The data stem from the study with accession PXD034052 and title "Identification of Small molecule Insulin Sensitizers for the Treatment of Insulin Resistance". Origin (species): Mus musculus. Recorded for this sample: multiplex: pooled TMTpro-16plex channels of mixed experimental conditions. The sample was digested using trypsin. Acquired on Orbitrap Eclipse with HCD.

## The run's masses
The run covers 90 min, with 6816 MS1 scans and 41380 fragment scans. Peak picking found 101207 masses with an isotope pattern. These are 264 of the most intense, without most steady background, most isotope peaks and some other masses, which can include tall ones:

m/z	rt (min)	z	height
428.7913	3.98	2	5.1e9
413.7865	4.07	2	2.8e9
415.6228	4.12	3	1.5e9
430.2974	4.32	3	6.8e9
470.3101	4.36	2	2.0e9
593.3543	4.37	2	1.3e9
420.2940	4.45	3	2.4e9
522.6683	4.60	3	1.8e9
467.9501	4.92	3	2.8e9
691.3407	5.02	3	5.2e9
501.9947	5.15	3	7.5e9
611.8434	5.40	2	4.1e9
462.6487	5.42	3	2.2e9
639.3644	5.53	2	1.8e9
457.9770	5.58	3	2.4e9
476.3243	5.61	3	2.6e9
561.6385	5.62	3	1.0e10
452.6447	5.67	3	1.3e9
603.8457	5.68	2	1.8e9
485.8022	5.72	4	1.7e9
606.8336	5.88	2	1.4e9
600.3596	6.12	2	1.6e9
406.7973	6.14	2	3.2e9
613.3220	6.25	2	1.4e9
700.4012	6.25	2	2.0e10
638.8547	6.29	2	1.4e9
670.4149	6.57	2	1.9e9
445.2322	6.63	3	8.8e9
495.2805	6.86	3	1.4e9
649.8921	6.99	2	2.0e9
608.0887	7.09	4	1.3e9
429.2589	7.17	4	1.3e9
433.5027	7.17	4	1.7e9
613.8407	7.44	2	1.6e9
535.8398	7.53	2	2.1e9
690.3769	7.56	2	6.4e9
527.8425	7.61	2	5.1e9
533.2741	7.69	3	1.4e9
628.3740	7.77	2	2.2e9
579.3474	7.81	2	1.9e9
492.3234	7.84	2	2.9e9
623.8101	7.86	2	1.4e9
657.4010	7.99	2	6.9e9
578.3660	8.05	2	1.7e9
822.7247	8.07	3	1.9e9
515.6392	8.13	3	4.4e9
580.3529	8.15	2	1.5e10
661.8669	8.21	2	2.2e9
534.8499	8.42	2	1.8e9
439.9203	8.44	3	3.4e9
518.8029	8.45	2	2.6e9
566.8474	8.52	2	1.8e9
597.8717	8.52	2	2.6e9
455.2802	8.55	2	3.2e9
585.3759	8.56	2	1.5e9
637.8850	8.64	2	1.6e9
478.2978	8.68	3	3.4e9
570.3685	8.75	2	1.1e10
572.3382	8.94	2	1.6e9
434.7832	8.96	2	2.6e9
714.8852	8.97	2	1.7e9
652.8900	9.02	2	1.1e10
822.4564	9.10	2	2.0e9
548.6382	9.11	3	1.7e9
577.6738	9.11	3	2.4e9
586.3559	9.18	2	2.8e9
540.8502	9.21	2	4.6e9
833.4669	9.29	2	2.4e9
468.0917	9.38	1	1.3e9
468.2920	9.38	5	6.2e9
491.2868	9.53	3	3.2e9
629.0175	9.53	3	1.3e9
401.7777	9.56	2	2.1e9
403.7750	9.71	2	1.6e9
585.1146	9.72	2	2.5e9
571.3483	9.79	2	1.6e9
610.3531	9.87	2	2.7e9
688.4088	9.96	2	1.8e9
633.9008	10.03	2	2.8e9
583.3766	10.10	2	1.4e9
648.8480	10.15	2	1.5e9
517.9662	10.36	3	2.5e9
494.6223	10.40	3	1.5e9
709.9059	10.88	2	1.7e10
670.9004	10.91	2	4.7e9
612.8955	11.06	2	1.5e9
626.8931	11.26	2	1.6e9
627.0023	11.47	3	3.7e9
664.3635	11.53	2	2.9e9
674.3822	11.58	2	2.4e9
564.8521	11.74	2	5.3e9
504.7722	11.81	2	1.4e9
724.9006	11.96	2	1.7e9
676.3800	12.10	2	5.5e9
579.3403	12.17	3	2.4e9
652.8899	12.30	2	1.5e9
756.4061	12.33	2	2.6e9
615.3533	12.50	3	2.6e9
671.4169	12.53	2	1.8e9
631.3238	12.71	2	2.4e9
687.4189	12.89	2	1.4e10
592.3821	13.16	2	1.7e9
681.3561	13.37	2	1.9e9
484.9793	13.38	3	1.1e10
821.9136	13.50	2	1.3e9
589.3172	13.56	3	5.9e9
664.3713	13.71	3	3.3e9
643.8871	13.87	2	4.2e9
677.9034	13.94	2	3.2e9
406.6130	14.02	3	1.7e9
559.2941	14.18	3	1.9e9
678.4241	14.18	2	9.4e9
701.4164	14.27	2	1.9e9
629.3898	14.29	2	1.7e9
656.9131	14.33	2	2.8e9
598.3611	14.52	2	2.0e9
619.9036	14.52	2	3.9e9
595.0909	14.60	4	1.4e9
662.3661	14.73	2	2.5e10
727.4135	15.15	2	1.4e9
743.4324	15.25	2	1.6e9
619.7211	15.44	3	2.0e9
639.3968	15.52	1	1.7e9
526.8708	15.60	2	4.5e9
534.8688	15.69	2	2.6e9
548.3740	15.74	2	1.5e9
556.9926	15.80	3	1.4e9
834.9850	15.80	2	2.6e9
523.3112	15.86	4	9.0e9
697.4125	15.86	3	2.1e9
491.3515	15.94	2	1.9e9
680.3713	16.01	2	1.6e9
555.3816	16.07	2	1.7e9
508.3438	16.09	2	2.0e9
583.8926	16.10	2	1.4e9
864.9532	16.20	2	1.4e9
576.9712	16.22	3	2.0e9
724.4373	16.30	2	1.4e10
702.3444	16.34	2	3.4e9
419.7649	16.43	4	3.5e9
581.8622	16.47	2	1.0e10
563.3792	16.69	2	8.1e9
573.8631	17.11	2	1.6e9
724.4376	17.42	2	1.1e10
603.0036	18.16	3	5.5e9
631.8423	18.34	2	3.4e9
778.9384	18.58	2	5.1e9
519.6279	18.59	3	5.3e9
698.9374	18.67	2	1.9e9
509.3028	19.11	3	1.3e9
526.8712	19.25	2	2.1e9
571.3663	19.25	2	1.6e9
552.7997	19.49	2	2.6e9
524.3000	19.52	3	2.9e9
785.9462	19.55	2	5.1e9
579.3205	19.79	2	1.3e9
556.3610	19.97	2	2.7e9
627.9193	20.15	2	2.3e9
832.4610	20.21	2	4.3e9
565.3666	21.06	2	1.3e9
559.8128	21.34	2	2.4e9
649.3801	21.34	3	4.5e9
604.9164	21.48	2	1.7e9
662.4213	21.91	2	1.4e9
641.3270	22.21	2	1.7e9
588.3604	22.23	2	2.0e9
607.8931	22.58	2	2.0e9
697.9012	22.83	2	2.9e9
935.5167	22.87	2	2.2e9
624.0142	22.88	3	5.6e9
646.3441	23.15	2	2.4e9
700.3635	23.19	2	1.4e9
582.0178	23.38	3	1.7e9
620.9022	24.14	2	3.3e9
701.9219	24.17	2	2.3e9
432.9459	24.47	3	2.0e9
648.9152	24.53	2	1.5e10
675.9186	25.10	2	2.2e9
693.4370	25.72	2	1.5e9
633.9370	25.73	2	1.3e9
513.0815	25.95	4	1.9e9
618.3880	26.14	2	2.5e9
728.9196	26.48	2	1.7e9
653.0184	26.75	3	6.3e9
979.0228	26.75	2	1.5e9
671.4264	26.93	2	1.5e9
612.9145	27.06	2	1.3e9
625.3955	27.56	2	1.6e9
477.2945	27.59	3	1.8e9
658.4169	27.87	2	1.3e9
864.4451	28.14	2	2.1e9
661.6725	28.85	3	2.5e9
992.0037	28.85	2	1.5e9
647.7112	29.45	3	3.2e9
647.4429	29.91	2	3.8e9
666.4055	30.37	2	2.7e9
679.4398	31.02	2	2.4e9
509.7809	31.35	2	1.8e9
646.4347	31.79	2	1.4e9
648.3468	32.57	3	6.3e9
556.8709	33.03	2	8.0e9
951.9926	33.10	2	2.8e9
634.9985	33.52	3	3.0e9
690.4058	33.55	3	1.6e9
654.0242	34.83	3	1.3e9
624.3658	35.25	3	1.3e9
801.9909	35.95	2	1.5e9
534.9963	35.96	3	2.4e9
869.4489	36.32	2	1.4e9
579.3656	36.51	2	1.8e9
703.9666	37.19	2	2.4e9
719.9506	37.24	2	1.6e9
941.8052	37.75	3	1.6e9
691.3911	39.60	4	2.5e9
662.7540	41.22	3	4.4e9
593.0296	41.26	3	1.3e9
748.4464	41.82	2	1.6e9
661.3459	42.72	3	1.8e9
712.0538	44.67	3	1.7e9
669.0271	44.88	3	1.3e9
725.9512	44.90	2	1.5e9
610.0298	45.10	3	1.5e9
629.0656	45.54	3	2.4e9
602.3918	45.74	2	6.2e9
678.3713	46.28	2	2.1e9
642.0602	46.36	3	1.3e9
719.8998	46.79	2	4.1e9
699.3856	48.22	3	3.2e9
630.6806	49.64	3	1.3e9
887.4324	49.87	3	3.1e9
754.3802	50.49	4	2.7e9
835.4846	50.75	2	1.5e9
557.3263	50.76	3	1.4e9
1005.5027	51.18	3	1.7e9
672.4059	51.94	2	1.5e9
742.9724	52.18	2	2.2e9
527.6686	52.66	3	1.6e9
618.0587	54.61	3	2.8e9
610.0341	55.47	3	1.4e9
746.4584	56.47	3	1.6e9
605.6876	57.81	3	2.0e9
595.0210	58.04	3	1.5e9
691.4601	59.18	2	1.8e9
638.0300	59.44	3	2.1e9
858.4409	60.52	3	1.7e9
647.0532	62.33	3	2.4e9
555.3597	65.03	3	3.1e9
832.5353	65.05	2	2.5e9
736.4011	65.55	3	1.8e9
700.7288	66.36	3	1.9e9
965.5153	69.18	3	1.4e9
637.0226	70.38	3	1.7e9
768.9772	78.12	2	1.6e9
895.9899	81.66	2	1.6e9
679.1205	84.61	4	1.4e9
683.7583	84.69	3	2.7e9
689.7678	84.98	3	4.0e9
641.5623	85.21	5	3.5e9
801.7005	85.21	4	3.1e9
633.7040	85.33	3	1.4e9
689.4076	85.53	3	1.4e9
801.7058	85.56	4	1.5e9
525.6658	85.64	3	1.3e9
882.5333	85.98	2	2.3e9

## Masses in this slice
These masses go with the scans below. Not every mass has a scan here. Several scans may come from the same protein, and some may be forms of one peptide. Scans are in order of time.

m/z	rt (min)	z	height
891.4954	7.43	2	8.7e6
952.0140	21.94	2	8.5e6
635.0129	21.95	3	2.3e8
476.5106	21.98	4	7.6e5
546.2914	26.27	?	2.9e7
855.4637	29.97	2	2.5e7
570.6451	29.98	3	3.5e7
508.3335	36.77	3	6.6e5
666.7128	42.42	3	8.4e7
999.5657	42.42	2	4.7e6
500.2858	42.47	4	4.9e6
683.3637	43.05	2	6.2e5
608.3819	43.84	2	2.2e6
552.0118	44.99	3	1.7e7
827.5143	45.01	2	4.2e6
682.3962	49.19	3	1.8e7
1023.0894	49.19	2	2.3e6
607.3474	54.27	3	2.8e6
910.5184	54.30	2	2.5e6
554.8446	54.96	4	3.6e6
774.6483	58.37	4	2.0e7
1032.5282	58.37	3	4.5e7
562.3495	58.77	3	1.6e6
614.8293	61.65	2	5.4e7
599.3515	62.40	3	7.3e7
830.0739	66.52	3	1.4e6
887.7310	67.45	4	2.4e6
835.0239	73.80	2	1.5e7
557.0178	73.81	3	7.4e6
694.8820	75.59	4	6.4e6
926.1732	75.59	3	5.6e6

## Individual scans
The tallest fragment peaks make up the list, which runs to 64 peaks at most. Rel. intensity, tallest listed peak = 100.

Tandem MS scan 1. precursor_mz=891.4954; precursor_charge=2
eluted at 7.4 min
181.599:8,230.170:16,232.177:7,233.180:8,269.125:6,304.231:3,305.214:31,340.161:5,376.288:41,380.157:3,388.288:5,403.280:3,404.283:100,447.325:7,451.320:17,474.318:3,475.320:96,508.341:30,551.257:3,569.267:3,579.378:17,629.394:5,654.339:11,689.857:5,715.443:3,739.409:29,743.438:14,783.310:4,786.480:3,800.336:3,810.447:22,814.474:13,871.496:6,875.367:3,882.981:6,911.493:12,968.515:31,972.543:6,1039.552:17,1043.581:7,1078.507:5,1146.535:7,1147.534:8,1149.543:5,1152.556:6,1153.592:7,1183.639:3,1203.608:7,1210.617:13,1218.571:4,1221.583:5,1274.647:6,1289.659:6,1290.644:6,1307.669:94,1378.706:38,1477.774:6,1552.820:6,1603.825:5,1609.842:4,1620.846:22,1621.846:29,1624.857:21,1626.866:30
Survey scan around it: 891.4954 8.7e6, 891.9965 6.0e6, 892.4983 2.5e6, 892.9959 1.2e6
What each peak is: 451.32: y1 +K(+304.21), 508.34: y2 +G, 579.38: y3 +A, 739.41: y4 +C(+57.02), 810.45: y5 +A, 911.49: y6 +T, 968.52: y7 +G, 1039.55: y8 +A, 1153.59: y9 +N, 1210.62: y10 +G, 1307.67: y11 +P, 654.34: y11^2, 1378.71: y12 +A, 689.86: y12^2, 404.28: b1 +(+304.21)-V, 475.32: b2 +A, 629.39: b4 +PG, 743.44: b5 +N, 814.47: b6 +A, 871.50: b7 +G, 972.54: b8 +T, 1043.58: b9 +A, 1203.61: b10 +C(+57.02), 1274.65: b11 +A, 1289.66: y11-H2O, 1290.64: y11-NH3, 376.29: a1, 447.33: a2, 715.44: a5, 786.48: a6, 882.98: precursor-NH3^2, 269.13: int. PGN, 340.16: int. APGN, 305.21: whole tag
Peptide call: (+304.21)-VAPGNAGTAC(+57.02)AGK(+304.21) (almost certain, 99%)
Source protein: Trifunctional purine biosynthetic protein adenosine-3 (Gart, Q64737)

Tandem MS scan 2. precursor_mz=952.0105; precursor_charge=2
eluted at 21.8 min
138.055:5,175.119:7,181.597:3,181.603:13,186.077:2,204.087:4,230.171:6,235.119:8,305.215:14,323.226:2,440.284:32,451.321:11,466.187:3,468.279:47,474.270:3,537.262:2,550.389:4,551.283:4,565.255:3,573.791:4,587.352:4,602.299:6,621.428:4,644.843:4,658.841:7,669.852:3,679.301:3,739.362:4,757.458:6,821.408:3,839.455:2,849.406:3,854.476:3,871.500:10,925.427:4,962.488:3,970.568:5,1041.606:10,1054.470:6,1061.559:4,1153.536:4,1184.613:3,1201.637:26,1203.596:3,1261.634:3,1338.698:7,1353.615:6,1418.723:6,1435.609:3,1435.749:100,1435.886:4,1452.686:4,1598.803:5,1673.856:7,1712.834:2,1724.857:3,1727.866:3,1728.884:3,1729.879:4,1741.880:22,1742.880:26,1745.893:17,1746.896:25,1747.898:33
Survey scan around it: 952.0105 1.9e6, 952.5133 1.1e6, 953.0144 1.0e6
What each peak is: 175.12: y1 +R, 474.27: y4 +VAE, 587.35: y5 +L, 757.46: y7 +GL, 871.50: y8 +N, 970.57: y9 +V, 1041.61: y10 +A, 1201.64: y11 +C(+57.02), 1338.70: y12 +H, 669.85: y12^2, 1435.75: y13 +P, 468.28: b1 +(+304.21)-Y, 573.79: b7^2, 1203.60: b8 +G, 602.30: b8^2, 658.84: b9^2 +L, 854.48: y8-NH3, 1184.61: y11-NH3, 1418.72: y13-NH3, 440.28: a1, 235.12: int. PH, 466.19: int. PHC(+57.02)A, 565.26: int. PHC(+57.02)AV, 679.30: int. PHC(+57.02)AVN, 305.22: whole tag
Peptide call: (+304.21)-YPHC(+57.02)AVNGLLVAER (almost certain, 99%)
Source protein: ER membrane protein complex subunit 8 (Emc8, O70378)

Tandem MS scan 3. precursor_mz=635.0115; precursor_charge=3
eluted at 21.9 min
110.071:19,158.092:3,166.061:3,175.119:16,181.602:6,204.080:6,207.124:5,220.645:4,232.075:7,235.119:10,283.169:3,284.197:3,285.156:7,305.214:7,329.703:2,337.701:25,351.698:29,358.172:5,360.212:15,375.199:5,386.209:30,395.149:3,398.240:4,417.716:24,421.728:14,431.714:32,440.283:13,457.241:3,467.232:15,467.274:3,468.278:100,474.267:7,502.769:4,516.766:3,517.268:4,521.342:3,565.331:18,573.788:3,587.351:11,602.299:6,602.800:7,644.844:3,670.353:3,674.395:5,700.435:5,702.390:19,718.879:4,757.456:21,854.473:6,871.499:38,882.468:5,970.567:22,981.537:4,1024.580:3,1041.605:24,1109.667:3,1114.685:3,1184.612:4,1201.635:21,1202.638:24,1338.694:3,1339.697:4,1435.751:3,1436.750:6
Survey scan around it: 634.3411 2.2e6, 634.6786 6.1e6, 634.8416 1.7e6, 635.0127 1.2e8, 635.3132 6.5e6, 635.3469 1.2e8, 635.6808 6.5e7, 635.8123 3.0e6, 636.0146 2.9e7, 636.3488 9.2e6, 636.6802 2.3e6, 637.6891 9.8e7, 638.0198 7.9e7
Same neutral mass as scan 2, at another charge and at about the same time. The peaks in common include scan 2's y5, y7, y8, y9, y10, y11, y12 and y13.
What each peak is: 175.12: y1 +R, 375.20: y3 +AE, 474.27: y4 +V, 587.35: y5 +L, 700.44: y6 +L, 757.46: y7 +G, 871.50: y8 +N, 970.57: y9 +V, 1041.61: y10 +A, 1201.64: y11 +C(+57.02), 1338.69: y12 +H, 1435.75: y13 +P, 468.28: b1 +(+304.21)-Y, 565.33: b2 +P, 702.39: b3 +H, 351.70: b3^2, 431.71: b4^2 +C(+57.02), 467.23: b5^2 +A, 516.77: b6^2 +V, 573.79: b7^2 +N, 602.30: b8^2 +G, 158.09: y1-NH3, 358.17: y3-NH3, 457.24: y4-NH3, 854.47: y8-NH3, 1024.58: y10-NH3, 1184.61: y11-NH3, 440.28: a1, 674.40: a3, 204.08: int. C(+57.02)A-CO, 207.12: int. PH-CO, 232.08: int. C(+57.02)A, 235.12: int. PH, 284.20: int. GLL, 285.16: int. AVN, 395.15: int. PHC(+57.02), 398.24: int. NGLL, 110.07: H immonium, 305.21: whole tag, 602.80: b8^2 13C, 1202.64: y11 13C, 1339.70: y12 13C
Peptide call: (+304.21)-YPHC(+57.02)AVNGLLVAER (almost certain, 99%)
Source protein: ER membrane protein complex subunit 8 (Emc8, O70378)

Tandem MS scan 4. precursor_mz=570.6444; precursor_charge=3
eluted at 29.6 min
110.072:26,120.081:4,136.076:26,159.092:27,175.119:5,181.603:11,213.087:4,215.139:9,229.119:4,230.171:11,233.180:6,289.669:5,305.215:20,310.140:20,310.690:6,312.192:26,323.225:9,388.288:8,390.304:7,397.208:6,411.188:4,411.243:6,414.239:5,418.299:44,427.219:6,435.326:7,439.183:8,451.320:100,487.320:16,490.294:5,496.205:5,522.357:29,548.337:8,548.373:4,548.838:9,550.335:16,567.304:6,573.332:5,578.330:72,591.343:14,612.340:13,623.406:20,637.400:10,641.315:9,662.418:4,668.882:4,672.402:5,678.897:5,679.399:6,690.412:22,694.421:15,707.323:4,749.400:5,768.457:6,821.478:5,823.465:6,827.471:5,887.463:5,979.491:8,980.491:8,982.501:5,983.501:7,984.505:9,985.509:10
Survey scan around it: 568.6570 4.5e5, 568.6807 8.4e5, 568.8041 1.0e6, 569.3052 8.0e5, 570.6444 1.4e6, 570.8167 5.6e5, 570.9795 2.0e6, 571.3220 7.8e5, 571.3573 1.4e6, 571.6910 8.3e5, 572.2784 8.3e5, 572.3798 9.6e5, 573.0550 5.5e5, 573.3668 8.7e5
What each peak is: 451.32: y1 +K(+304.21), 637.40: y2 +W, 694.42: y3 +G, 823.47: y4 +E, 418.30: b1 +(+304.21)-L, 578.33: b2 +C(+57.02), 887.46: b5 +PPD, 310.69: y2-NH3^2, 390.30: a1, 550.34: a2, 310.14: int. PPD, 439.18: int. PPDE, 496.21: int. PPDEG, 159.09: W immonium, 305.22: whole tag
Peptide call: (+304.21)-LC(+57.02)PPDEGWK(+304.21) (almost certain, 99%)
Source protein: Lymphocyte antigen 75 (Ly75, Q60767)

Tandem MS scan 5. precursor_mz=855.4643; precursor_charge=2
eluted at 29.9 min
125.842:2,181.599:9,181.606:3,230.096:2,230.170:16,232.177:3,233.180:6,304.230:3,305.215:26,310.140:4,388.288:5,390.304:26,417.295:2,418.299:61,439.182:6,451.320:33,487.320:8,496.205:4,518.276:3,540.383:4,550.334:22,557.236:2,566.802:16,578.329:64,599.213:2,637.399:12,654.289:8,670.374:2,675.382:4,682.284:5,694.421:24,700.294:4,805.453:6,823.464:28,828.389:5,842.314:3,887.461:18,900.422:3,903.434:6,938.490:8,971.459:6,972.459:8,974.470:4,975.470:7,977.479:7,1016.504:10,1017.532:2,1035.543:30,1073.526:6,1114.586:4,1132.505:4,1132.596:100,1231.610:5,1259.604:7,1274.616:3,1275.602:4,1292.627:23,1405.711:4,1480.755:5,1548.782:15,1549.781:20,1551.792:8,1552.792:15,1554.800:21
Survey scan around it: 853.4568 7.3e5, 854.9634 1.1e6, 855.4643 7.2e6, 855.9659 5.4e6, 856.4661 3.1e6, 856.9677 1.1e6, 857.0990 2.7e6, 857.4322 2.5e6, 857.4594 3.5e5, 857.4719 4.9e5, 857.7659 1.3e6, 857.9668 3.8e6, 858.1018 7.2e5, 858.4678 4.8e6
Same neutral mass as scan 4, in a different charge state and at about the same time. Shared peaks include scan 4's b1, b2, b5, y1, y2, y3 and y4.
What each peak is: 451.32: y1 +K(+304.21), 637.40: y2 +W, 694.42: y3 +G, 823.46: y4 +E, 938.49: y5 +D, 1035.54: y6 +P, 518.28: y6^2, 1132.60: y7 +P, 566.80: y7^2, 1292.63: y8 +C(+57.02), 418.30: b1 +(+304.21)-L, 578.33: b2 +C(+57.02), 675.38: b3 +P, 887.46: b5 +PD, 1016.50: b6 +E, 1073.53: b7 +G, 1259.60: b8 +W, 805.45: y4-H2O, 1017.53: y6-H2O, 1114.59: y7-H2O, 1274.62: y8-H2O, 1275.60: y8-NH3, 390.30: a1, 550.33: a2, 1231.61: a8, 310.14: int. PPD, 439.18: int. PPDE, 496.21: int. PPDEG, 682.28: int. PPDEGW, 305.22: whole tag
Peptide call: (+304.21)-LC(+57.02)PPDEGWK(+304.21) (almost certain, 99%)
Source protein: Lymphocyte antigen 75 (Ly75, Q60767)

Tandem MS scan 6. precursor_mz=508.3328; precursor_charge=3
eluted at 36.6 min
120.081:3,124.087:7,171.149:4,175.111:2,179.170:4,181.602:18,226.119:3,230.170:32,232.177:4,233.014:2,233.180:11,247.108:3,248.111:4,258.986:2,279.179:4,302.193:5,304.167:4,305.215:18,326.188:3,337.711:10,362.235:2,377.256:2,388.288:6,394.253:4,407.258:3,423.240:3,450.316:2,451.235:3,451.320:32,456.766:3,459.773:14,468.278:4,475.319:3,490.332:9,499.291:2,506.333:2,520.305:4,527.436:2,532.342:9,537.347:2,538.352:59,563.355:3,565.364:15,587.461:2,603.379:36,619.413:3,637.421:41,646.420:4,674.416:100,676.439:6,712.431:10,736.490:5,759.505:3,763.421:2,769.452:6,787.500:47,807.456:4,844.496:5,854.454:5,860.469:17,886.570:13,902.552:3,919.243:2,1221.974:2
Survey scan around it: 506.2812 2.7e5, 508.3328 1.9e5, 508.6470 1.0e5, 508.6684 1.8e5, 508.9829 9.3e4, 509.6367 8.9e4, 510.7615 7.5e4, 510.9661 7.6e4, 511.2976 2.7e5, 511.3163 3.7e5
What each peak is: 451.32: y1 +K(+304.21), 538.35: y2 +S, 637.42: y3 +V, 736.49: y4 +V, 362.24: b1 +(+304.21)-G, 475.32: b2 +I, 532.34: b3 +G, 603.38: b4 +A, 674.42: b5 +A, 787.50: b6 +L, 886.57: b7 +V, 619.41: y3-H2O, 646.42: a5, 759.51: a6, 305.22: whole tag
Peptide call: (+304.21)-GIGAALVVSK(+304.21) (almost certain, 99%)
Source protein: Trifunctional purine biosynthetic protein adenosine-3 (Gart, Q64737)

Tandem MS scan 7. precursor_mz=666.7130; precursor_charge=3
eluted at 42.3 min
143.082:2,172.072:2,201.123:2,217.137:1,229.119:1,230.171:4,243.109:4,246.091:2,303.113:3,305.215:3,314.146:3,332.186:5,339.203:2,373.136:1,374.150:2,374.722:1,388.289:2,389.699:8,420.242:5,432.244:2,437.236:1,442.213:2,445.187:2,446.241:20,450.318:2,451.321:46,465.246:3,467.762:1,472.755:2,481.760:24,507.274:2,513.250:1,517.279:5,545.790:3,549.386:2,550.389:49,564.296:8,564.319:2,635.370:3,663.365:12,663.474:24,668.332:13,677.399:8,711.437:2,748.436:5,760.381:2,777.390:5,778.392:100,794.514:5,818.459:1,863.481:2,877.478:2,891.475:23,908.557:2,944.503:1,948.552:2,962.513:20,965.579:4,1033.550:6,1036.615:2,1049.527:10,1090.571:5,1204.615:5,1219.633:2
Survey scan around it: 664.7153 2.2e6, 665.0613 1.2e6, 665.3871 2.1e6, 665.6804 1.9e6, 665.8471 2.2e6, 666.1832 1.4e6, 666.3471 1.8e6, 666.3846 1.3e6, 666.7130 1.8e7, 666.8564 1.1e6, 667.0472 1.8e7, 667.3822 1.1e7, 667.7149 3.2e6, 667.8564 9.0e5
What each peak is: 451.32: y1 +K(+304.21), 550.39: y2 +V, 663.47: y3 +L, 794.51: y4 +M, 908.56: y5 +N, 965.58: y6 +G, 1036.62: y7 +A, 420.24: b1 +(+304.21)-D, 507.27: b2 +S, 564.30: b3 +G, 663.37: b4 +V, 778.39: b5 +D, 891.48: b6 +I, 962.51: b7 +A, 1033.55: b8 +A, 1090.57: b9 +G, 1204.62: b10 +N, 948.55: y6-NH3, 760.38: b5-H2O, 944.50: b7-H2O, 635.37: a4, 863.48: a6, 143.08: int. AA, 172.07: int. GN, 201.12: int. DI-CO, 229.12: int. DI, 243.11: int. AGN, 246.09: int. NM, 303.11: int. GNM, 314.15: int. AAGN, 374.15: int. AGNM, 305.22: whole tag
Peptide call: (+304.21)-DSGVDIAAGNMLVK(+304.21) (almost certain, 99%)
Source protein: Trifunctional purine biosynthetic protein adenosine-3 (Gart, Q64737)

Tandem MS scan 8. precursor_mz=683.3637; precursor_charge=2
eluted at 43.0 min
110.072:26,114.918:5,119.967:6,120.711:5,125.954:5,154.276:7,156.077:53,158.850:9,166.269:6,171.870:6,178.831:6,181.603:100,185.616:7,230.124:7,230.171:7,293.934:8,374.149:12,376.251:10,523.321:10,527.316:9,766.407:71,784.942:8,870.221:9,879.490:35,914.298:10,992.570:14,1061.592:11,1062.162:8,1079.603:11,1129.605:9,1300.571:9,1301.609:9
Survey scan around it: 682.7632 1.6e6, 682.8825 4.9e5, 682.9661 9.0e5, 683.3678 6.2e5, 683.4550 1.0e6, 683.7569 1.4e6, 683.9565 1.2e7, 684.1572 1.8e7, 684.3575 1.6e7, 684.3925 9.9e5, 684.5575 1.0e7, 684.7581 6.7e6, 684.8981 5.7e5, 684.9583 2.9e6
What each peak is: 156.08: y1 +H, 374.15: y3 +SM, 376.25: b1 +(+304.21)-A, 523.32: b2 +F, 766.41: b5 +GAD, 879.49: b6 +L, 992.57: b7 +I, 1079.60: b8 +S, 1061.59: b8-H2O, 110.07: H immonium
Peptide call: (+304.21)-AFGADLISMH (almost certain, 99%)
Source protein: Lymphocyte antigen 75 (Ly75, Q60767)

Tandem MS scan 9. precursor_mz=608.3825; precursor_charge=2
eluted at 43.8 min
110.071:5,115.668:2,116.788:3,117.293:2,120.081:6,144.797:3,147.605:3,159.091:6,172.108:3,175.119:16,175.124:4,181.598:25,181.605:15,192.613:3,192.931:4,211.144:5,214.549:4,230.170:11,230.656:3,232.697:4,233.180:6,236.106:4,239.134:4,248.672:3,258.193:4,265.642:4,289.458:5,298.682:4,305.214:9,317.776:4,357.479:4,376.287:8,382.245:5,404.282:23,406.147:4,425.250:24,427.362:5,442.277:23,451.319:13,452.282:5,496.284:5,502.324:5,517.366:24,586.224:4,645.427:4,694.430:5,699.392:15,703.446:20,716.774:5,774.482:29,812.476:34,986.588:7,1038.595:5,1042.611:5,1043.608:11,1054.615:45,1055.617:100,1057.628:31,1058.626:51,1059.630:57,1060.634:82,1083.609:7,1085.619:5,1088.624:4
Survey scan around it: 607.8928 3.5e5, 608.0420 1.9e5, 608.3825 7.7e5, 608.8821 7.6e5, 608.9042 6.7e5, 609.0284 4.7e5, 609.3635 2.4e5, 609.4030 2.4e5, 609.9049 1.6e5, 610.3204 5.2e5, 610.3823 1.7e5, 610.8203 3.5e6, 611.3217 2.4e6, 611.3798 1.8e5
What each peak is: 175.12: y1 +R, 442.28: y4 +PLG, 699.39: y6 +WA, 812.48: y7 +I, 404.28: b1 +(+304.21)-V, 517.37: b2 +I, 703.45: b3 +W, 774.48: b4 +A, 425.25: y4-NH3, 496.28: y5-NH3, 376.29: a1, 159.09: W immonium, 305.21: whole tag
Peptide call: (+304.21)-VIWAPLGR (highly likely, 95%)
Source protein: Rho GTPase-activating protein 22 (Arhgap22, Q8BL80)

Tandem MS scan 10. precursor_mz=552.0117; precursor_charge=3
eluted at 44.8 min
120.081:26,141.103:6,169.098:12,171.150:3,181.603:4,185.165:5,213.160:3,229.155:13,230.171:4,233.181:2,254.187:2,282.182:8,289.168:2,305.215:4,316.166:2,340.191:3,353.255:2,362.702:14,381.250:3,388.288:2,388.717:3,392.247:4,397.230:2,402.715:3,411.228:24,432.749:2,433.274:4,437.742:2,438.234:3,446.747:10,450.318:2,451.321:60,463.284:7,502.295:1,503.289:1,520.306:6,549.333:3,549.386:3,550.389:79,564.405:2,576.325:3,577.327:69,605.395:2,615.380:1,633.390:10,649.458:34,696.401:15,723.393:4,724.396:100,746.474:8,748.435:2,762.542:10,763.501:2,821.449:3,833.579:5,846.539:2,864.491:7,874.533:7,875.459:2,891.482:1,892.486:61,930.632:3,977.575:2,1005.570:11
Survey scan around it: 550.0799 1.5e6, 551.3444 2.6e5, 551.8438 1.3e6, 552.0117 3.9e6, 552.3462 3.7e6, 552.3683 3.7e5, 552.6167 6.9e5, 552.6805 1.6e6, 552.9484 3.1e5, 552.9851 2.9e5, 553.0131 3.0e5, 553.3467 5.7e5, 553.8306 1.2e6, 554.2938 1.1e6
What each peak is: 451.32: y1 +K(+304.21), 550.39: y2 +V, 649.46: y3 +V, 762.54: y4 +L, 833.58: y5 +A, 930.63: y6 +P, 392.25: b1 +(+304.21)-S, 463.28: b2 +A, 577.33: b3 +N, 724.40: b4 +F, 821.45: b5 +P, 892.49: b6 +A, 1005.57: b7 +L, 875.46: b6-NH3, 549.33: a3, 696.40: a4, 864.49: a6, 977.58: a7, 141.10: int. PA-CO, 169.10: int. PA, 185.17: int. LV-CO, 213.16: int. LV, 282.18: int. PAL, 316.17: int. FPA, 381.25: int. PALV, 120.08: F immonium, 305.22: whole tag
Peptide call: (+304.21)-SANFPALVVK(+304.21) (almost certain, 99%)
Source protein: Trifunctional purine biosynthetic protein adenosine-3 (Gart, Q64737)

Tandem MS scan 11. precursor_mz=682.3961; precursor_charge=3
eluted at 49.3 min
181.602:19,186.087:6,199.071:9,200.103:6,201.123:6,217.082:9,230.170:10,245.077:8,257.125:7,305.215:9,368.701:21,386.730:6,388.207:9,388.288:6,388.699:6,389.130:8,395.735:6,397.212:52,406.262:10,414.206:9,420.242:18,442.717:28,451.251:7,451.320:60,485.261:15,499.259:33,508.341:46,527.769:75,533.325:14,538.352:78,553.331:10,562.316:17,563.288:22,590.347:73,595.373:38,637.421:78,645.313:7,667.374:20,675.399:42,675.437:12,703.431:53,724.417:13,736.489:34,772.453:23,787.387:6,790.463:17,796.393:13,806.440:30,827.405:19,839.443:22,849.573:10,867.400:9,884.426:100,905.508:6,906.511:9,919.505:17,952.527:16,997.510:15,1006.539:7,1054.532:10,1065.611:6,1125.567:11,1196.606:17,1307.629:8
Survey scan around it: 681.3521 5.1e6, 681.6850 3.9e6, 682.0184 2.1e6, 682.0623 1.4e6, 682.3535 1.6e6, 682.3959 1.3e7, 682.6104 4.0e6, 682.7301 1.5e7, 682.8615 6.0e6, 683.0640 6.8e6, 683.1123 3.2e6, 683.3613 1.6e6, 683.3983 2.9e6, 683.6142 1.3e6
Compared with scan 6, this peptide measures about 522.19 Da heavier. The peaks in common include that scan's y1, y2, y3 and y4. Shifted by that mass: scan 6's b1 to 884.43 (b5 here), b2 to 997.51 (b6 here), b3 to 1054.53 (b7 here), b4 to 1125.57 (b8 here), b5 to 1196.61 (b9 here).
What each peak is: 451.32: y1 +K(+304.21), 538.35: y2 +S, 637.42: y3 +V, 736.49: y4 +V, 849.57: y5 +L, 406.26: b1 +(+304.21)-T, 553.33: b2 +F, 667.37: b3 +N, 827.41: b4 +C(+57.02), 884.43: b5 +G, 997.51: b6 +I, 1054.53: b7 +G, 1125.57: b8 +A, 1196.61: b9 +A, 867.40: b5-NH3, 200.10: int. GAA, 305.22: whole tag
Peptide call: (+304.21)-TFNC(+57.02)GIGAALVVSK(+304.21) (almost certain, 99%)
Source protein: Trifunctional purine biosynthetic protein adenosine-3 (Gart, Q64737)
Likely interfering peptide: (+304.21)-DLGLSESGEDVNAAILDESGK(+304.21), 4+, precursor 682.61. Ions: 508.34: y2, 533.33: b2, 590.35: b3, 595.37: y3, 703.43: b4, 724.42: y4, 790.46: b5, 839.44: y5, 919.51: b6, 952.53: y6, 1006.54: b7, 1065.61: y7, 1307.63: b10

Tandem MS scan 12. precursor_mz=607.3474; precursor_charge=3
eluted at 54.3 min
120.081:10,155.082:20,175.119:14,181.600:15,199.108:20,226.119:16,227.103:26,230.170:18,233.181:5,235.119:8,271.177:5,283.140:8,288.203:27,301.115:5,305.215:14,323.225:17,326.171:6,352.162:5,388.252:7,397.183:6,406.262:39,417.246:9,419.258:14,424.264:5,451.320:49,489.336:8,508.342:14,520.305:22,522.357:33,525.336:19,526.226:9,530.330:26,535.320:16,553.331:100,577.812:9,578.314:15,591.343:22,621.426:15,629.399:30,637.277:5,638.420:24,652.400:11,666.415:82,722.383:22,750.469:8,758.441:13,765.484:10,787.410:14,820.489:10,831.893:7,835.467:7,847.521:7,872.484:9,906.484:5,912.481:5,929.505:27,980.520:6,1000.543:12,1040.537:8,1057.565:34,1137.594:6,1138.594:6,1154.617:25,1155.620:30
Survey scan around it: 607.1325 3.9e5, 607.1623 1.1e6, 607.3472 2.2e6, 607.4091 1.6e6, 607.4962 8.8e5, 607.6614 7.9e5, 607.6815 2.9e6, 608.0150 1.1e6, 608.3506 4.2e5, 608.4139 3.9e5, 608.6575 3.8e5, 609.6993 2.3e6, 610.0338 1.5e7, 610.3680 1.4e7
What each peak is: 175.12: y1 +R, 288.20: y2 +L, 417.25: y3 +E, 530.33: y4 +L, 629.40: y5 +V, 758.44: y6 +E, 872.48: y7 +N, 929.51: y8 +G, 1000.54: y9 +A, 1057.57: y10 +G, 1154.62: y11 +P, 577.81: y11^2, 406.26: b1 +(+304.21)-T, 553.33: b2 +F, 666.42: b3 +L, 820.49: b5 +PG, 271.18: y2-NH3, 912.48: y8-NH3, 1040.54: y10-NH3, 1137.59: y11-NH3, 535.32: b2-H2O, 525.34: a2, 638.42: a3, 155.08: int. PG, 226.12: int. PGA, 283.14: int. PGAG, 301.12: int. GNE, 397.18: int. PGAGN, 526.23: int. PGAGNE, 120.08: F immonium, 305.22: whole tag, 1138.59: y11-NH3 13C, 1155.62: y11 13C
Peptide call: (+304.21)-TFLPGAGNEVLELR (almost certain, 99%)
Source protein: DENN domain-containing protein 2B (Dennd2b, Q924W7)

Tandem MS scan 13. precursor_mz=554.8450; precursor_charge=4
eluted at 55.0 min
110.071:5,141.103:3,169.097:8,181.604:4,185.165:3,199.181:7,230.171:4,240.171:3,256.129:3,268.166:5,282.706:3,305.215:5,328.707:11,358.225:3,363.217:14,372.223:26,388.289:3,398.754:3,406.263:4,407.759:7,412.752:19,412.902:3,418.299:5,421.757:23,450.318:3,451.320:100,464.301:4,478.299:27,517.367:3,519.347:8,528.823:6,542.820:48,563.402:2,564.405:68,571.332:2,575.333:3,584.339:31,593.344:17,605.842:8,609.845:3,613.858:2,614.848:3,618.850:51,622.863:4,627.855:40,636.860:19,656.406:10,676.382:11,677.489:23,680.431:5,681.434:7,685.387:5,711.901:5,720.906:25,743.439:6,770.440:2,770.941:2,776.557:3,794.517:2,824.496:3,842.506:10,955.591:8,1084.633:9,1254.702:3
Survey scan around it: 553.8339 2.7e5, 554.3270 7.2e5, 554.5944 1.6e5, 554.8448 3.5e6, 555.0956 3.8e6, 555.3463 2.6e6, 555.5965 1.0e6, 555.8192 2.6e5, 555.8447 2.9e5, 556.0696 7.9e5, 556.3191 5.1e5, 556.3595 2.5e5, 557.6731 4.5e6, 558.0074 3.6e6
What each peak is: 451.32: y1 +K(+304.21), 564.41: y2 +L, 282.71: y2^2, 677.49: y3 +L, 776.56: y4 +V, 406.26: b1 +(+304.21)-T, 519.35: b2 +I, 656.41: b3 +H, 328.71: b3^2, 743.44: b4 +S, 372.22: b4^2, 842.51: b5 +V, 421.76: b5^2, 955.59: b6 +L, 478.30: b6^2, 1084.63: b7 +E, 542.82: b7^2, 593.34: b8^2 +T, 636.86: b9^2 +S, 685.39: b10^2 +P, 720.91: b11^2 +A, 770.44: b12^2 +V, 363.22: b4-H2O^2, 824.50: b5-H2O, 412.75: b5-H2O^2, 584.34: b8-H2O^2, 1254.70: b9-H2O, 627.86: b9-H2O^2, 676.38: b10-H2O^2, 711.90: b11-H2O^2, 141.10: int. PA-CO, 169.10: int. PA, 256.13: int. SPA, 268.17: int. PAV, 110.07: H immonium, 305.22: whole tag, 770.94: b12^2 13C
Peptide call: (+304.21)-TIHSVLETSPAVLLK(+304.21) (almost certain, 99%)
Source protein: Polypeptide N-acetylgalactosaminyltransferase 4 (Galnt4, O08832)

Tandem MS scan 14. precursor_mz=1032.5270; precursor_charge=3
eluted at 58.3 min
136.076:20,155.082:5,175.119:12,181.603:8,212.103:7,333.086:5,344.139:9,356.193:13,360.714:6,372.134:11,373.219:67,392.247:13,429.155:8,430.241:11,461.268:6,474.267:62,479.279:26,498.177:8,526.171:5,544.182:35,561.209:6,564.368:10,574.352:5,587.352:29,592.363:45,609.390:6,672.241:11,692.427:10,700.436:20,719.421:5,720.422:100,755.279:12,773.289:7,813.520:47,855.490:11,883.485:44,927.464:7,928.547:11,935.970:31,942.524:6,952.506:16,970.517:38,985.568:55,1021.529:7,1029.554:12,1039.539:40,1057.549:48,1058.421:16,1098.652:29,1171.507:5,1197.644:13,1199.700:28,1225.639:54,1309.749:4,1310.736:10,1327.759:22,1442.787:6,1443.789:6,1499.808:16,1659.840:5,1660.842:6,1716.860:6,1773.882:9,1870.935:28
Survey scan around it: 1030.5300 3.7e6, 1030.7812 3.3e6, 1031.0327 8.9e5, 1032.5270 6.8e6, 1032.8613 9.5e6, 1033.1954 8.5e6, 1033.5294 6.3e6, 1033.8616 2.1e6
What each peak is: 175.12: y1 +R, 373.22: y3 +PT, 474.27: y4 +T, 587.35: y5 +L, 700.44: y6 +L, 813.52: y7 +L, 928.55: y8 +D, 985.57: y9 +G, 1098.65: y10 +L, 1199.70: y11 +T, 1327.76: y12 +Q, 1442.79: y13 +D, 1499.81: y14 +G, 1659.84: y15 +C(+57.02), 1716.86: y16 +G, 1773.88: y17 +G, 1870.94: y18 +P, 935.97: y18^2, 392.25: b1 +(+304.21)-S, 479.28: b2 +S, 592.36: b3 +L, 720.42: b4 +Q, 883.49: b5 +Y, 970.52: b6 +S, 1057.55: b7 +S, 1225.64: b9 +PA, 356.19: y3-NH3, 1309.75: y12-H2O, 1310.74: y12-NH3, 927.46: y18-NH3^2, 461.27: b2-H2O, 574.35: b3-H2O, 952.51: b6-H2O, 1039.54: b7-H2O, 564.37: a3, 692.43: a4, 855.49: a5, 942.52: a6, 1029.55: a7, 1197.64: a9, 155.08: int. PG, 212.10: int. PGG, 333.09: int. C(+57.02)GD, 372.13: int. PGGC(+57.02), 429.16: int. PGGC(+57.02)G, 544.18: int. PGGC(+57.02)GD, 136.08: Y immonium, 1443.79: y13 13C, 1660.84: y15 13C
Peptide call: (+304.21)-SSLQYSSPAPGGC(+57.02)GDQTLGDLLLTPTR (almost certain, 99%)
Source protein: Trifunctional purine biosynthetic protein adenosine-3 (Gart, Q64737)

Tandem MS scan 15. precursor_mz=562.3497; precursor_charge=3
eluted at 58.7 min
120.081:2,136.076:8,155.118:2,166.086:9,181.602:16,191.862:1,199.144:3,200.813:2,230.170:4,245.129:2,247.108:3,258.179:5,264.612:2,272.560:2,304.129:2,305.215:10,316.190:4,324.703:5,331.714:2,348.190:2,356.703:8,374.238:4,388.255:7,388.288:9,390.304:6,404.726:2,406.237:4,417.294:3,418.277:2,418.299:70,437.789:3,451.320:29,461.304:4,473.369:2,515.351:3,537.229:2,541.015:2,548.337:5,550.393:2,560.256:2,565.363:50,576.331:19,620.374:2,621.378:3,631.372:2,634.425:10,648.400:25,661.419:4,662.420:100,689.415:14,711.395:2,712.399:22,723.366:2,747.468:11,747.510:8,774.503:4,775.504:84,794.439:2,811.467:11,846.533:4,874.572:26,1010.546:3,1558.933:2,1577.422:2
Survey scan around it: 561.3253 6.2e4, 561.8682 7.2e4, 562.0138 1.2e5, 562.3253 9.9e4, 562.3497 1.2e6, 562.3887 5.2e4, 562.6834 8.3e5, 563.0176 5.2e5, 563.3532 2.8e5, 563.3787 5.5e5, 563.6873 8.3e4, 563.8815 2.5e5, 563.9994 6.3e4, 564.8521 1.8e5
What each peak is: 451.32: y1 +K(+304.21), 565.36: y2 +N, 712.40: y3 +M(+15.99), 356.70: y3^2, 811.47: y4 +V, 406.24: y4^2, 418.30: b1 +(+304.21)-L, 515.35: b2 +P, 662.42: b3 +F, 775.50: b4 +I, 874.57: b5 +V, 548.34: y2-NH3, 648.40: y3-CH4SO, 324.70: y3-CH4SO^2, 348.19: y3-NH3^2, 747.47: y4-CH4SO, 794.44: y4-NH3, 374.24: y4-CH4SO^2, 846.53: y5-CH4SO, 390.30: a1, 634.43: a3, 747.51: a4, 541.02: precursor-CH4SO^3, 199.14: int. VV, 245.13: int. PF, 120.08: F immonium, 305.22: whole tag
Peptide call: (+304.21)-LPFIVVM(+15.99)NK(+304.21) (almost certain, 99%)
Source protein: GPN-loop GTPase 1 (Gpn1, Q8VCE2)

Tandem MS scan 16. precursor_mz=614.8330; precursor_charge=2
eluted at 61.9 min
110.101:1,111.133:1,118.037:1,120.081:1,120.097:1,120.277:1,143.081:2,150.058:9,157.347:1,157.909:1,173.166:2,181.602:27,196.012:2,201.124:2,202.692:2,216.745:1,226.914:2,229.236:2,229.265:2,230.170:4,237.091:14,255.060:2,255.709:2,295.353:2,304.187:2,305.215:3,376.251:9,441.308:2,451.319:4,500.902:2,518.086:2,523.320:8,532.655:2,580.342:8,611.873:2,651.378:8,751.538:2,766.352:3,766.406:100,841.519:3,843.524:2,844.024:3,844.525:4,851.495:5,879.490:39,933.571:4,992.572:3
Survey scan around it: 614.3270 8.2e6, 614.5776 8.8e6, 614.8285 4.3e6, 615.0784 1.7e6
Relative to scan 8, the neutral mass is about 137.06 Da lighter. The peaks in common include that scan's b1, b2, b5, b6 and b7. Shifted by that mass: scan 8's y3 to 237.09 (y2 here).
What each peak is: 150.06: y1 +M, 237.09: y2 +S, 376.25: b1 +(+304.21)-A, 523.32: b2 +F, 580.34: b3 +G, 651.38: b4 +A, 766.41: b5 +D, 879.49: b6 +L, 992.57: b7 +I, 851.50: a6, 201.12: int. IS, 120.08: F immonium, 305.22: whole tag
Peptide call: (+304.21)-AFGADLISM (almost certain, 99%)
Source protein: Lymphocyte antigen 75 (Ly75, Q60767)

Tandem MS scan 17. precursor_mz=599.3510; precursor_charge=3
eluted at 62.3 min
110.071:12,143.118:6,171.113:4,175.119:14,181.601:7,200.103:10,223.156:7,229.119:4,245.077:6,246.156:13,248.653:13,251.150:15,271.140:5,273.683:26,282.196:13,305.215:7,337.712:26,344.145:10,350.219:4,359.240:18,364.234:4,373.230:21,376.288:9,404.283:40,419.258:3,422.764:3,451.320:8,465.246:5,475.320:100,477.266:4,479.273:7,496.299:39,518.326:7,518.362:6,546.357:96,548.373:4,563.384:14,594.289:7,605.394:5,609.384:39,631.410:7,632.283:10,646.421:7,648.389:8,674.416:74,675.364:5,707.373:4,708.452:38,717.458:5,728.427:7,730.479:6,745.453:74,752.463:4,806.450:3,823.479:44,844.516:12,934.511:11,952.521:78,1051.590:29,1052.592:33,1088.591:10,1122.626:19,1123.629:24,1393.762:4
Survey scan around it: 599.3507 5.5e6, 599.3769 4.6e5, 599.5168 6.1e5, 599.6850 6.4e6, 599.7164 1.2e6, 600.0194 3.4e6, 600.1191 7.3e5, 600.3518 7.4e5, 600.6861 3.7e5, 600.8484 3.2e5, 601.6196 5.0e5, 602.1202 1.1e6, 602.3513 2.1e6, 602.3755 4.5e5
What each peak is: 175.12: y1 +R, 246.16: y2 +A, 359.24: y3 +I, 496.30: y4 +H, 248.65: y4^2, 609.38: y5 +L, 708.45: y6 +V, 823.48: y7 +D, 952.52: y8 +E, 1051.59: y9 +V, 1122.63: y10 +A, 404.28: b1 +(+304.21)-V, 475.32: b2 +A, 546.36: b3 +A, 674.42: b4 +Q, 745.45: b5 +A, 844.52: b6 +V, 1088.59: b8 +ED, 479.27: y4-NH3, 806.45: y7-NH3, 934.51: y8-H2O, 728.43: b5-NH3, 376.29: a1, 518.36: a3, 646.42: a4, 717.46: a5, 143.12: int. AV-CO, 171.11: int. AV, 200.10: int. AQ, 223.16: int. LH-CO, 229.12: int. VE, 245.08: int. ED, 251.15: int. LH, 271.14: int. AAQ, 344.15: int. VED, 350.22: int. VLH, 364.23: int. LHI, 465.25: int. DVLH, 110.07: H immonium, 305.22: whole tag, 1052.59: y9 13C, 1123.63: y10 13C
Peptide call: (+304.21)-VAAQAVEDVLHIAR (almost certain, 99%)
Source protein: NAD kinase 2, mitochondrial (Nadk2, Q8C5H8)

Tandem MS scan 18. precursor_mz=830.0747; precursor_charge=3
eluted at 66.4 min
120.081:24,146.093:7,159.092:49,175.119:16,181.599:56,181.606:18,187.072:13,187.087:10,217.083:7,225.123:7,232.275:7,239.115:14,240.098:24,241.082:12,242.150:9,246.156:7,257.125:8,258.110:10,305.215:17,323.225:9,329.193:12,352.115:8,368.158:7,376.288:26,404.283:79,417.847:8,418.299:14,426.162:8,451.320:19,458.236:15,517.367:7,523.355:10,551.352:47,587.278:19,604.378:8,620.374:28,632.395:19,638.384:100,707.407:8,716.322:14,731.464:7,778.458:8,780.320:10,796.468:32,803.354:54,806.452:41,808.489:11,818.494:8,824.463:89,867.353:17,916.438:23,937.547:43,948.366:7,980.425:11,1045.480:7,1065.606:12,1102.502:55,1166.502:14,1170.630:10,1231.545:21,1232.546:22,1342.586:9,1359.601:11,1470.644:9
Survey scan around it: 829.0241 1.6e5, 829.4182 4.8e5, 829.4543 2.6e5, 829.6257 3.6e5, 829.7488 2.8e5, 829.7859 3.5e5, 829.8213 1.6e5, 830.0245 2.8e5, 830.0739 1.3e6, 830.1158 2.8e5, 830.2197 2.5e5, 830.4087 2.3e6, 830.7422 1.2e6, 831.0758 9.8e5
What each peak is: 175.12: y1 +R, 246.16: y2 +A, 780.32: y6, 867.35: y7 +S, 1166.50: y10 +GEL, 404.28: b1 +(+304.21)-V, 551.35: b2 +F, 638.38: b3 +S, 824.46: b4 +W, 937.55: b5 +L, 1065.61: b6 +Q, 329.19: y3-CH4SO, 458.24: y4-CH4SO, 587.28: y5-CH4SO, 716.32: y6-CH4SO, 803.35: y7-CH4SO, 916.44: y8-CH4SO, 1045.48: y9-CH4SO, 1102.50: y10-CH4SO, 1231.55: y11-CH4SO, 1359.60: y12-CH4SO, 620.37: b3-H2O, 806.45: b4-H2O, 376.29: a1, 523.36: a2, 796.47: a4, 187.07: int. EG, 217.08: int. SE, 240.10: int. QE-H2O, 242.15: int. LQ, 257.13: int. QQ, 258.11: int. QE, 120.08: F immonium, 159.09: W immonium, 305.22: whole tag, 1232.55: y11-CH4SO 13C
Peptide call: (+304.21)-VFSWLQQEGELSEEEM(+15.99)AR (almost certain, 99%)
Source protein: Trifunctional purine biosynthetic protein adenosine-3 (Gart, Q64737)

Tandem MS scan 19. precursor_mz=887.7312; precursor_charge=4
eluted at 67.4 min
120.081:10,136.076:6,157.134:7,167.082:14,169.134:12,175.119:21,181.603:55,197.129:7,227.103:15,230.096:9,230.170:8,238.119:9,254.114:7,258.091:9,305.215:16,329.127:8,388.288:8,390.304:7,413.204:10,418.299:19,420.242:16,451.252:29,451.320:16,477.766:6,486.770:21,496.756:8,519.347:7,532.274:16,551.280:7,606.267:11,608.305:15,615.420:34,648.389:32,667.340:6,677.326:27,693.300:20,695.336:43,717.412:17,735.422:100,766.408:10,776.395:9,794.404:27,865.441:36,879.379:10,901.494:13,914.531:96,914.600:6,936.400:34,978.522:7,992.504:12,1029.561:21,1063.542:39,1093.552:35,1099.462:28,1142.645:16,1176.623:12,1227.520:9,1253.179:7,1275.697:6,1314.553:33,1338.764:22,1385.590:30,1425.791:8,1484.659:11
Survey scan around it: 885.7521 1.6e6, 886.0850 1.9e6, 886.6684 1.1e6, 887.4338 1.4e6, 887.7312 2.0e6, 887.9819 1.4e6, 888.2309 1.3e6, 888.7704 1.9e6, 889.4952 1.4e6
What each peak is: 175.12: y1 +R, 615.42: y5, 914.53: y8 +PSD, 1029.56: y9 +D, 1142.65: y10 +L, 1338.76: y12 +PV, 1425.79: y13 +S, 420.24: b1 +(+304.21)-D, 551.28: b2 +M, 608.31: b3 +G, 695.34: b4 +S, 794.40: b5 +V, 865.44: b6 +A, 978.52: b7 +L, 1093.55: b8 +D, 677.33: b4-H2O, 776.40: b5-H2O, 667.34: a4, 766.41: a5, 413.20: int. LDPS, 305.22: whole tag
Peptide call: (+304.21)-DMGSVALDPEAGK(+304.21)GNASPVLDPSDLILTR as its M+1 isotope (almost certain, 98%)
Source protein: GPN-loop GTPase 1 (Gpn1, Q8VCE2)

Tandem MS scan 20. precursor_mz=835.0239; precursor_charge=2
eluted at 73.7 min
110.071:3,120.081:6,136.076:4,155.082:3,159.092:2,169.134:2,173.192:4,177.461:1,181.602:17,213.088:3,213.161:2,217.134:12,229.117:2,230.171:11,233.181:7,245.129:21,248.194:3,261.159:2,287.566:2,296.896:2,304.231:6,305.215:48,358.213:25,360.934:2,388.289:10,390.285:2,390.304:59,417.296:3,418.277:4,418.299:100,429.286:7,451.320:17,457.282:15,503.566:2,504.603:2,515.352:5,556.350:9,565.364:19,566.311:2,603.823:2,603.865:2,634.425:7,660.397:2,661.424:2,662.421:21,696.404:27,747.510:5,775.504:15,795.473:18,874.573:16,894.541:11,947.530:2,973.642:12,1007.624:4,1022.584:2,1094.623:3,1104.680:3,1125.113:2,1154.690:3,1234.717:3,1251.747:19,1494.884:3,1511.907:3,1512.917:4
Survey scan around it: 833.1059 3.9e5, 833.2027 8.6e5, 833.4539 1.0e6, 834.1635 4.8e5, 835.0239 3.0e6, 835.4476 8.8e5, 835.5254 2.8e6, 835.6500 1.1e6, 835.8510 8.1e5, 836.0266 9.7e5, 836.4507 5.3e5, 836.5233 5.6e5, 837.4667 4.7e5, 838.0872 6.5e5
Relative to scan 15, the neutral mass is about 15.99 Da lighter. Shared peaks include scan 15's b1, b2, b3, b4, b5, y1 and y2. Shifted by that mass: that scan's y3 to 696.40, y4 to 795.47.
What each peak is: 451.32: y1 +K(+304.21), 565.36: y2 +N, 696.40: y3 +M, 795.47: y4 +V, 894.54: y5 +V, 1007.62: y6 +I, 1154.69: y7 +F, 1251.75: y8 +P, 418.30: b1 +(+304.21)-L, 515.35: b2 +P, 662.42: b3 +F, 775.50: b4 +I, 874.57: b5 +V, 973.64: b6 +V, 1104.68: b7 +M, 1234.72: y8-NH3, 390.30: a1, 634.43: a3, 747.51: a4, 213.16: int. IV, 217.13: int. PF-CO, 245.13: int. PF, 261.16: int. FI, 358.21: int. PFI, 457.28: int. PFIV, 556.35: int. PFIVV, 120.08: F immonium, 305.22: whole tag
Peptide call: (+304.21)-LPFIVVMNK(+304.21) (almost certain, 99%)
Source protein: GPN-loop GTPase 1 (Gpn1, Q8VCE2)

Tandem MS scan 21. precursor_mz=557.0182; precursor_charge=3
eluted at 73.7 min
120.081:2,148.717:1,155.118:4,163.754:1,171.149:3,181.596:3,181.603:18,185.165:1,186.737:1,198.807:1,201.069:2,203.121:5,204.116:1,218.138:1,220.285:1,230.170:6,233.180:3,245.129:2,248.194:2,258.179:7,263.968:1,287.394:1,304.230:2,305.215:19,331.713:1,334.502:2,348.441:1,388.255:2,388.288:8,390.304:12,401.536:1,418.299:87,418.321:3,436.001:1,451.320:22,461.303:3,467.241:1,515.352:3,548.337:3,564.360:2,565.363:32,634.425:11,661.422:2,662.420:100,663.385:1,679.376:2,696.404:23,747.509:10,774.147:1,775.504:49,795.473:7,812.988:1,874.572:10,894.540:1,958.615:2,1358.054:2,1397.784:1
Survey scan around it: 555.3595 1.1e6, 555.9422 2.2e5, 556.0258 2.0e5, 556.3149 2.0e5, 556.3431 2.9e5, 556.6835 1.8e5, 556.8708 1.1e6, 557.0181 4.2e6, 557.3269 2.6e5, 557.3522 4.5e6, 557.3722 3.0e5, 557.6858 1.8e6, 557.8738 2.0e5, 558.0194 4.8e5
Same neutral mass as scan 20, at another charge and at about the same time. The peaks in common include scan 20's b3, b4, b5, y1, y2, y3, y4 and y5.
What each peak is: 451.32: y1 +K(+304.21), 565.36: y2 +N, 696.40: y3 +M, 795.47: y4 +V, 894.54: y5 +V, 418.30: b1 +(+304.21)-L, 515.35: b2 +P, 662.42: b3 +F, 775.50: b4 +I, 874.57: b5 +V, 548.34: y2-NH3, 679.38: y3-NH3, 390.30: a1, 634.43: a3, 747.51: a4, 245.13: int. PF, 120.08: F immonium, 305.22: whole tag
Peptide call: (+304.21)-LPFIVVMNK(+304.21) (almost certain, 99%)
Source protein: GPN-loop GTPase 1 (Gpn1, Q8VCE2)

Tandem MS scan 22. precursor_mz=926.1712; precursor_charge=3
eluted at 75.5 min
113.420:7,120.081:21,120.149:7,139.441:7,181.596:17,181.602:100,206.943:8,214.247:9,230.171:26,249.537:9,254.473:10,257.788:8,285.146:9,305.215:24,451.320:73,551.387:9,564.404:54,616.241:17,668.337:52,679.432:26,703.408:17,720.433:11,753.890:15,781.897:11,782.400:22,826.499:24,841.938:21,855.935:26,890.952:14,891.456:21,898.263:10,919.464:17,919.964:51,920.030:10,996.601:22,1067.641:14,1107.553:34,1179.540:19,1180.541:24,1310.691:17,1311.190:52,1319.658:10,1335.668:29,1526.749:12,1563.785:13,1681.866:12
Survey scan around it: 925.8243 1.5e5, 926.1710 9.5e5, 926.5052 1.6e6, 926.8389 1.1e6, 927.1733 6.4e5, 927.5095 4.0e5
What each peak is: 451.32: y1 +K(+304.21), 564.40: y2 +L, 679.43: y3 +D, 826.50: y4 +F, 996.60: y6 +GL, 1067.64: y7 +A, 720.43: b4, 1335.67: b10, 668.34: b10^2, 781.90: b13^2 +LGG, 890.95: b15^2 +FA, 919.46: b16^2 +G, 703.41: b4-NH3, 616.24: int. PGC(+57.02)SVD, 120.08: F immonium, 305.22: whole tag, 891.46: b15^2 13C
Peptide call: (+304.21)-ATSRPGC(+57.02)SVDLGGFAGLFDLK(+304.21) (almost certain, 99%)
Source protein: Trifunctional purine biosynthetic protein adenosine-3 (Gart, Q64737)

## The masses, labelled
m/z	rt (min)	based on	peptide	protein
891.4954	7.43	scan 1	(+304.21)-VAPGNAGTAC(+57.02)AGK(+304.21)	Gart
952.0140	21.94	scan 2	(+304.21)-YPHC(+57.02)AVNGLLVAER	Emc8
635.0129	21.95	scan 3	(+304.21)-YPHC(+57.02)AVNGLLVAER	Emc8
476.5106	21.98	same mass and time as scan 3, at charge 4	(+304.21)-YPHC(+57.02)AVNGLLVAER	Emc8
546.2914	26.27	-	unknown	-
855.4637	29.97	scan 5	(+304.21)-LC(+57.02)PPDEGWK(+304.21)	Ly75
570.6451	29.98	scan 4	(+304.21)-LC(+57.02)PPDEGWK(+304.21)	Ly75
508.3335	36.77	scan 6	(+304.21)-GIGAALVVSK(+304.21)	Gart
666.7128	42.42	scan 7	(+304.21)-DSGVDIAAGNMLVK(+304.21)	Gart
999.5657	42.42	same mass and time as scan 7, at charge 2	(+304.21)-DSGVDIAAGNMLVK(+304.21)	Gart
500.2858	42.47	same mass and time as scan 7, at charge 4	(+304.21)-DSGVDIAAGNMLVK(+304.21)	Gart
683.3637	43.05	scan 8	(+304.21)-AFGADLISMH	Ly75
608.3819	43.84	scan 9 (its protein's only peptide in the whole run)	(+304.21)-VIWAPLGR	Arhgap22 (rests on one peptide)
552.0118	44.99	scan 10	(+304.21)-SANFPALVVK(+304.21)	Gart
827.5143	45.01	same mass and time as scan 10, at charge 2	(+304.21)-SANFPALVVK(+304.21)	Gart
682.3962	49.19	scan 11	(+304.21)-TFNC(+57.02)GIGAALVVSK(+304.21)	Gart
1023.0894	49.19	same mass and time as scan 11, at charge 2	(+304.21)-TFNC(+57.02)GIGAALVVSK(+304.21)	Gart
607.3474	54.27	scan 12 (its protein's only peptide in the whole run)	(+304.21)-TFLPGAGNEVLELR	Dennd2b (rests on one peptide)
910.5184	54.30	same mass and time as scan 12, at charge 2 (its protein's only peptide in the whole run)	(+304.21)-TFLPGAGNEVLELR	Dennd2b (rests on one peptide)
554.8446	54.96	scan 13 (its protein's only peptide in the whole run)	(+304.21)-TIHSVLETSPAVLLK(+304.21)	Galnt4 (rests on one peptide)
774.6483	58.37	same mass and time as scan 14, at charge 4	(+304.21)-SSLQYSSPAPGGC(+57.02)GDQTLGDLLLTPTR	Gart
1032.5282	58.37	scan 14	(+304.21)-SSLQYSSPAPGGC(+57.02)GDQTLGDLLLTPTR	Gart
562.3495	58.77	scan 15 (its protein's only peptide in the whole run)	(+304.21)-LPFIVVM(+15.99)NK(+304.21)	Gpn1 (rests on one peptide)
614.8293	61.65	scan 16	(+304.21)-AFGADLISM	Ly75
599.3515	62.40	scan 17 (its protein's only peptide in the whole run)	(+304.21)-VAAQAVEDVLHIAR	Nadk2 (rests on one peptide)
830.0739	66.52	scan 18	(+304.21)-VFSWLQQEGELSEEEM(+15.99)AR	Gart
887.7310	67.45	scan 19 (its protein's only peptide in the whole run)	(+304.21)-DMGSVALDPEAGK(+304.21)GNASPVLDPSDLILTR as its M+1 isotope	Gpn1 (rests on one peptide)
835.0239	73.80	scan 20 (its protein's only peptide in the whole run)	(+304.21)-LPFIVVMNK(+304.21)	Gpn1 (rests on one peptide)
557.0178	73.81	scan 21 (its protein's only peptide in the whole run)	(+304.21)-LPFIVVMNK(+304.21)	Gpn1 (rests on one peptide)
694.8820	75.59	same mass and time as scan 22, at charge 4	(+304.21)-ATSRPGC(+57.02)SVDLGGFAGLFDLK(+304.21)	Gart
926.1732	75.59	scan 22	(+304.21)-ATSRPGC(+57.02)SVDLGGFAGLFDLK(+304.21)	Gart

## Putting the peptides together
- Scans 1, 6, 7, 10, 11, 14, 18 and 22: 8 peptides of Trifunctional purine biosynthetic protein adenosine-3 (Gart, Q64737). These scans cover residues 32-44, 139-148, 439-452, 460-480, 634-660 and 712-743 of its 1010 residues.
- Scans 4, 5, 8 and 16: 3 peptides of Lymphocyte antigen 75 (Ly75, Q60767). These scans cover residues 391-400 and 500-508 of its 1723 residues.
- Scans 15, 19, 20 and 21: 2 peptides of GPN-loop GTPase 1 (Gpn1, Q8VCE2). These scans cover residues 182-190 and 298-326 of its 372 residues.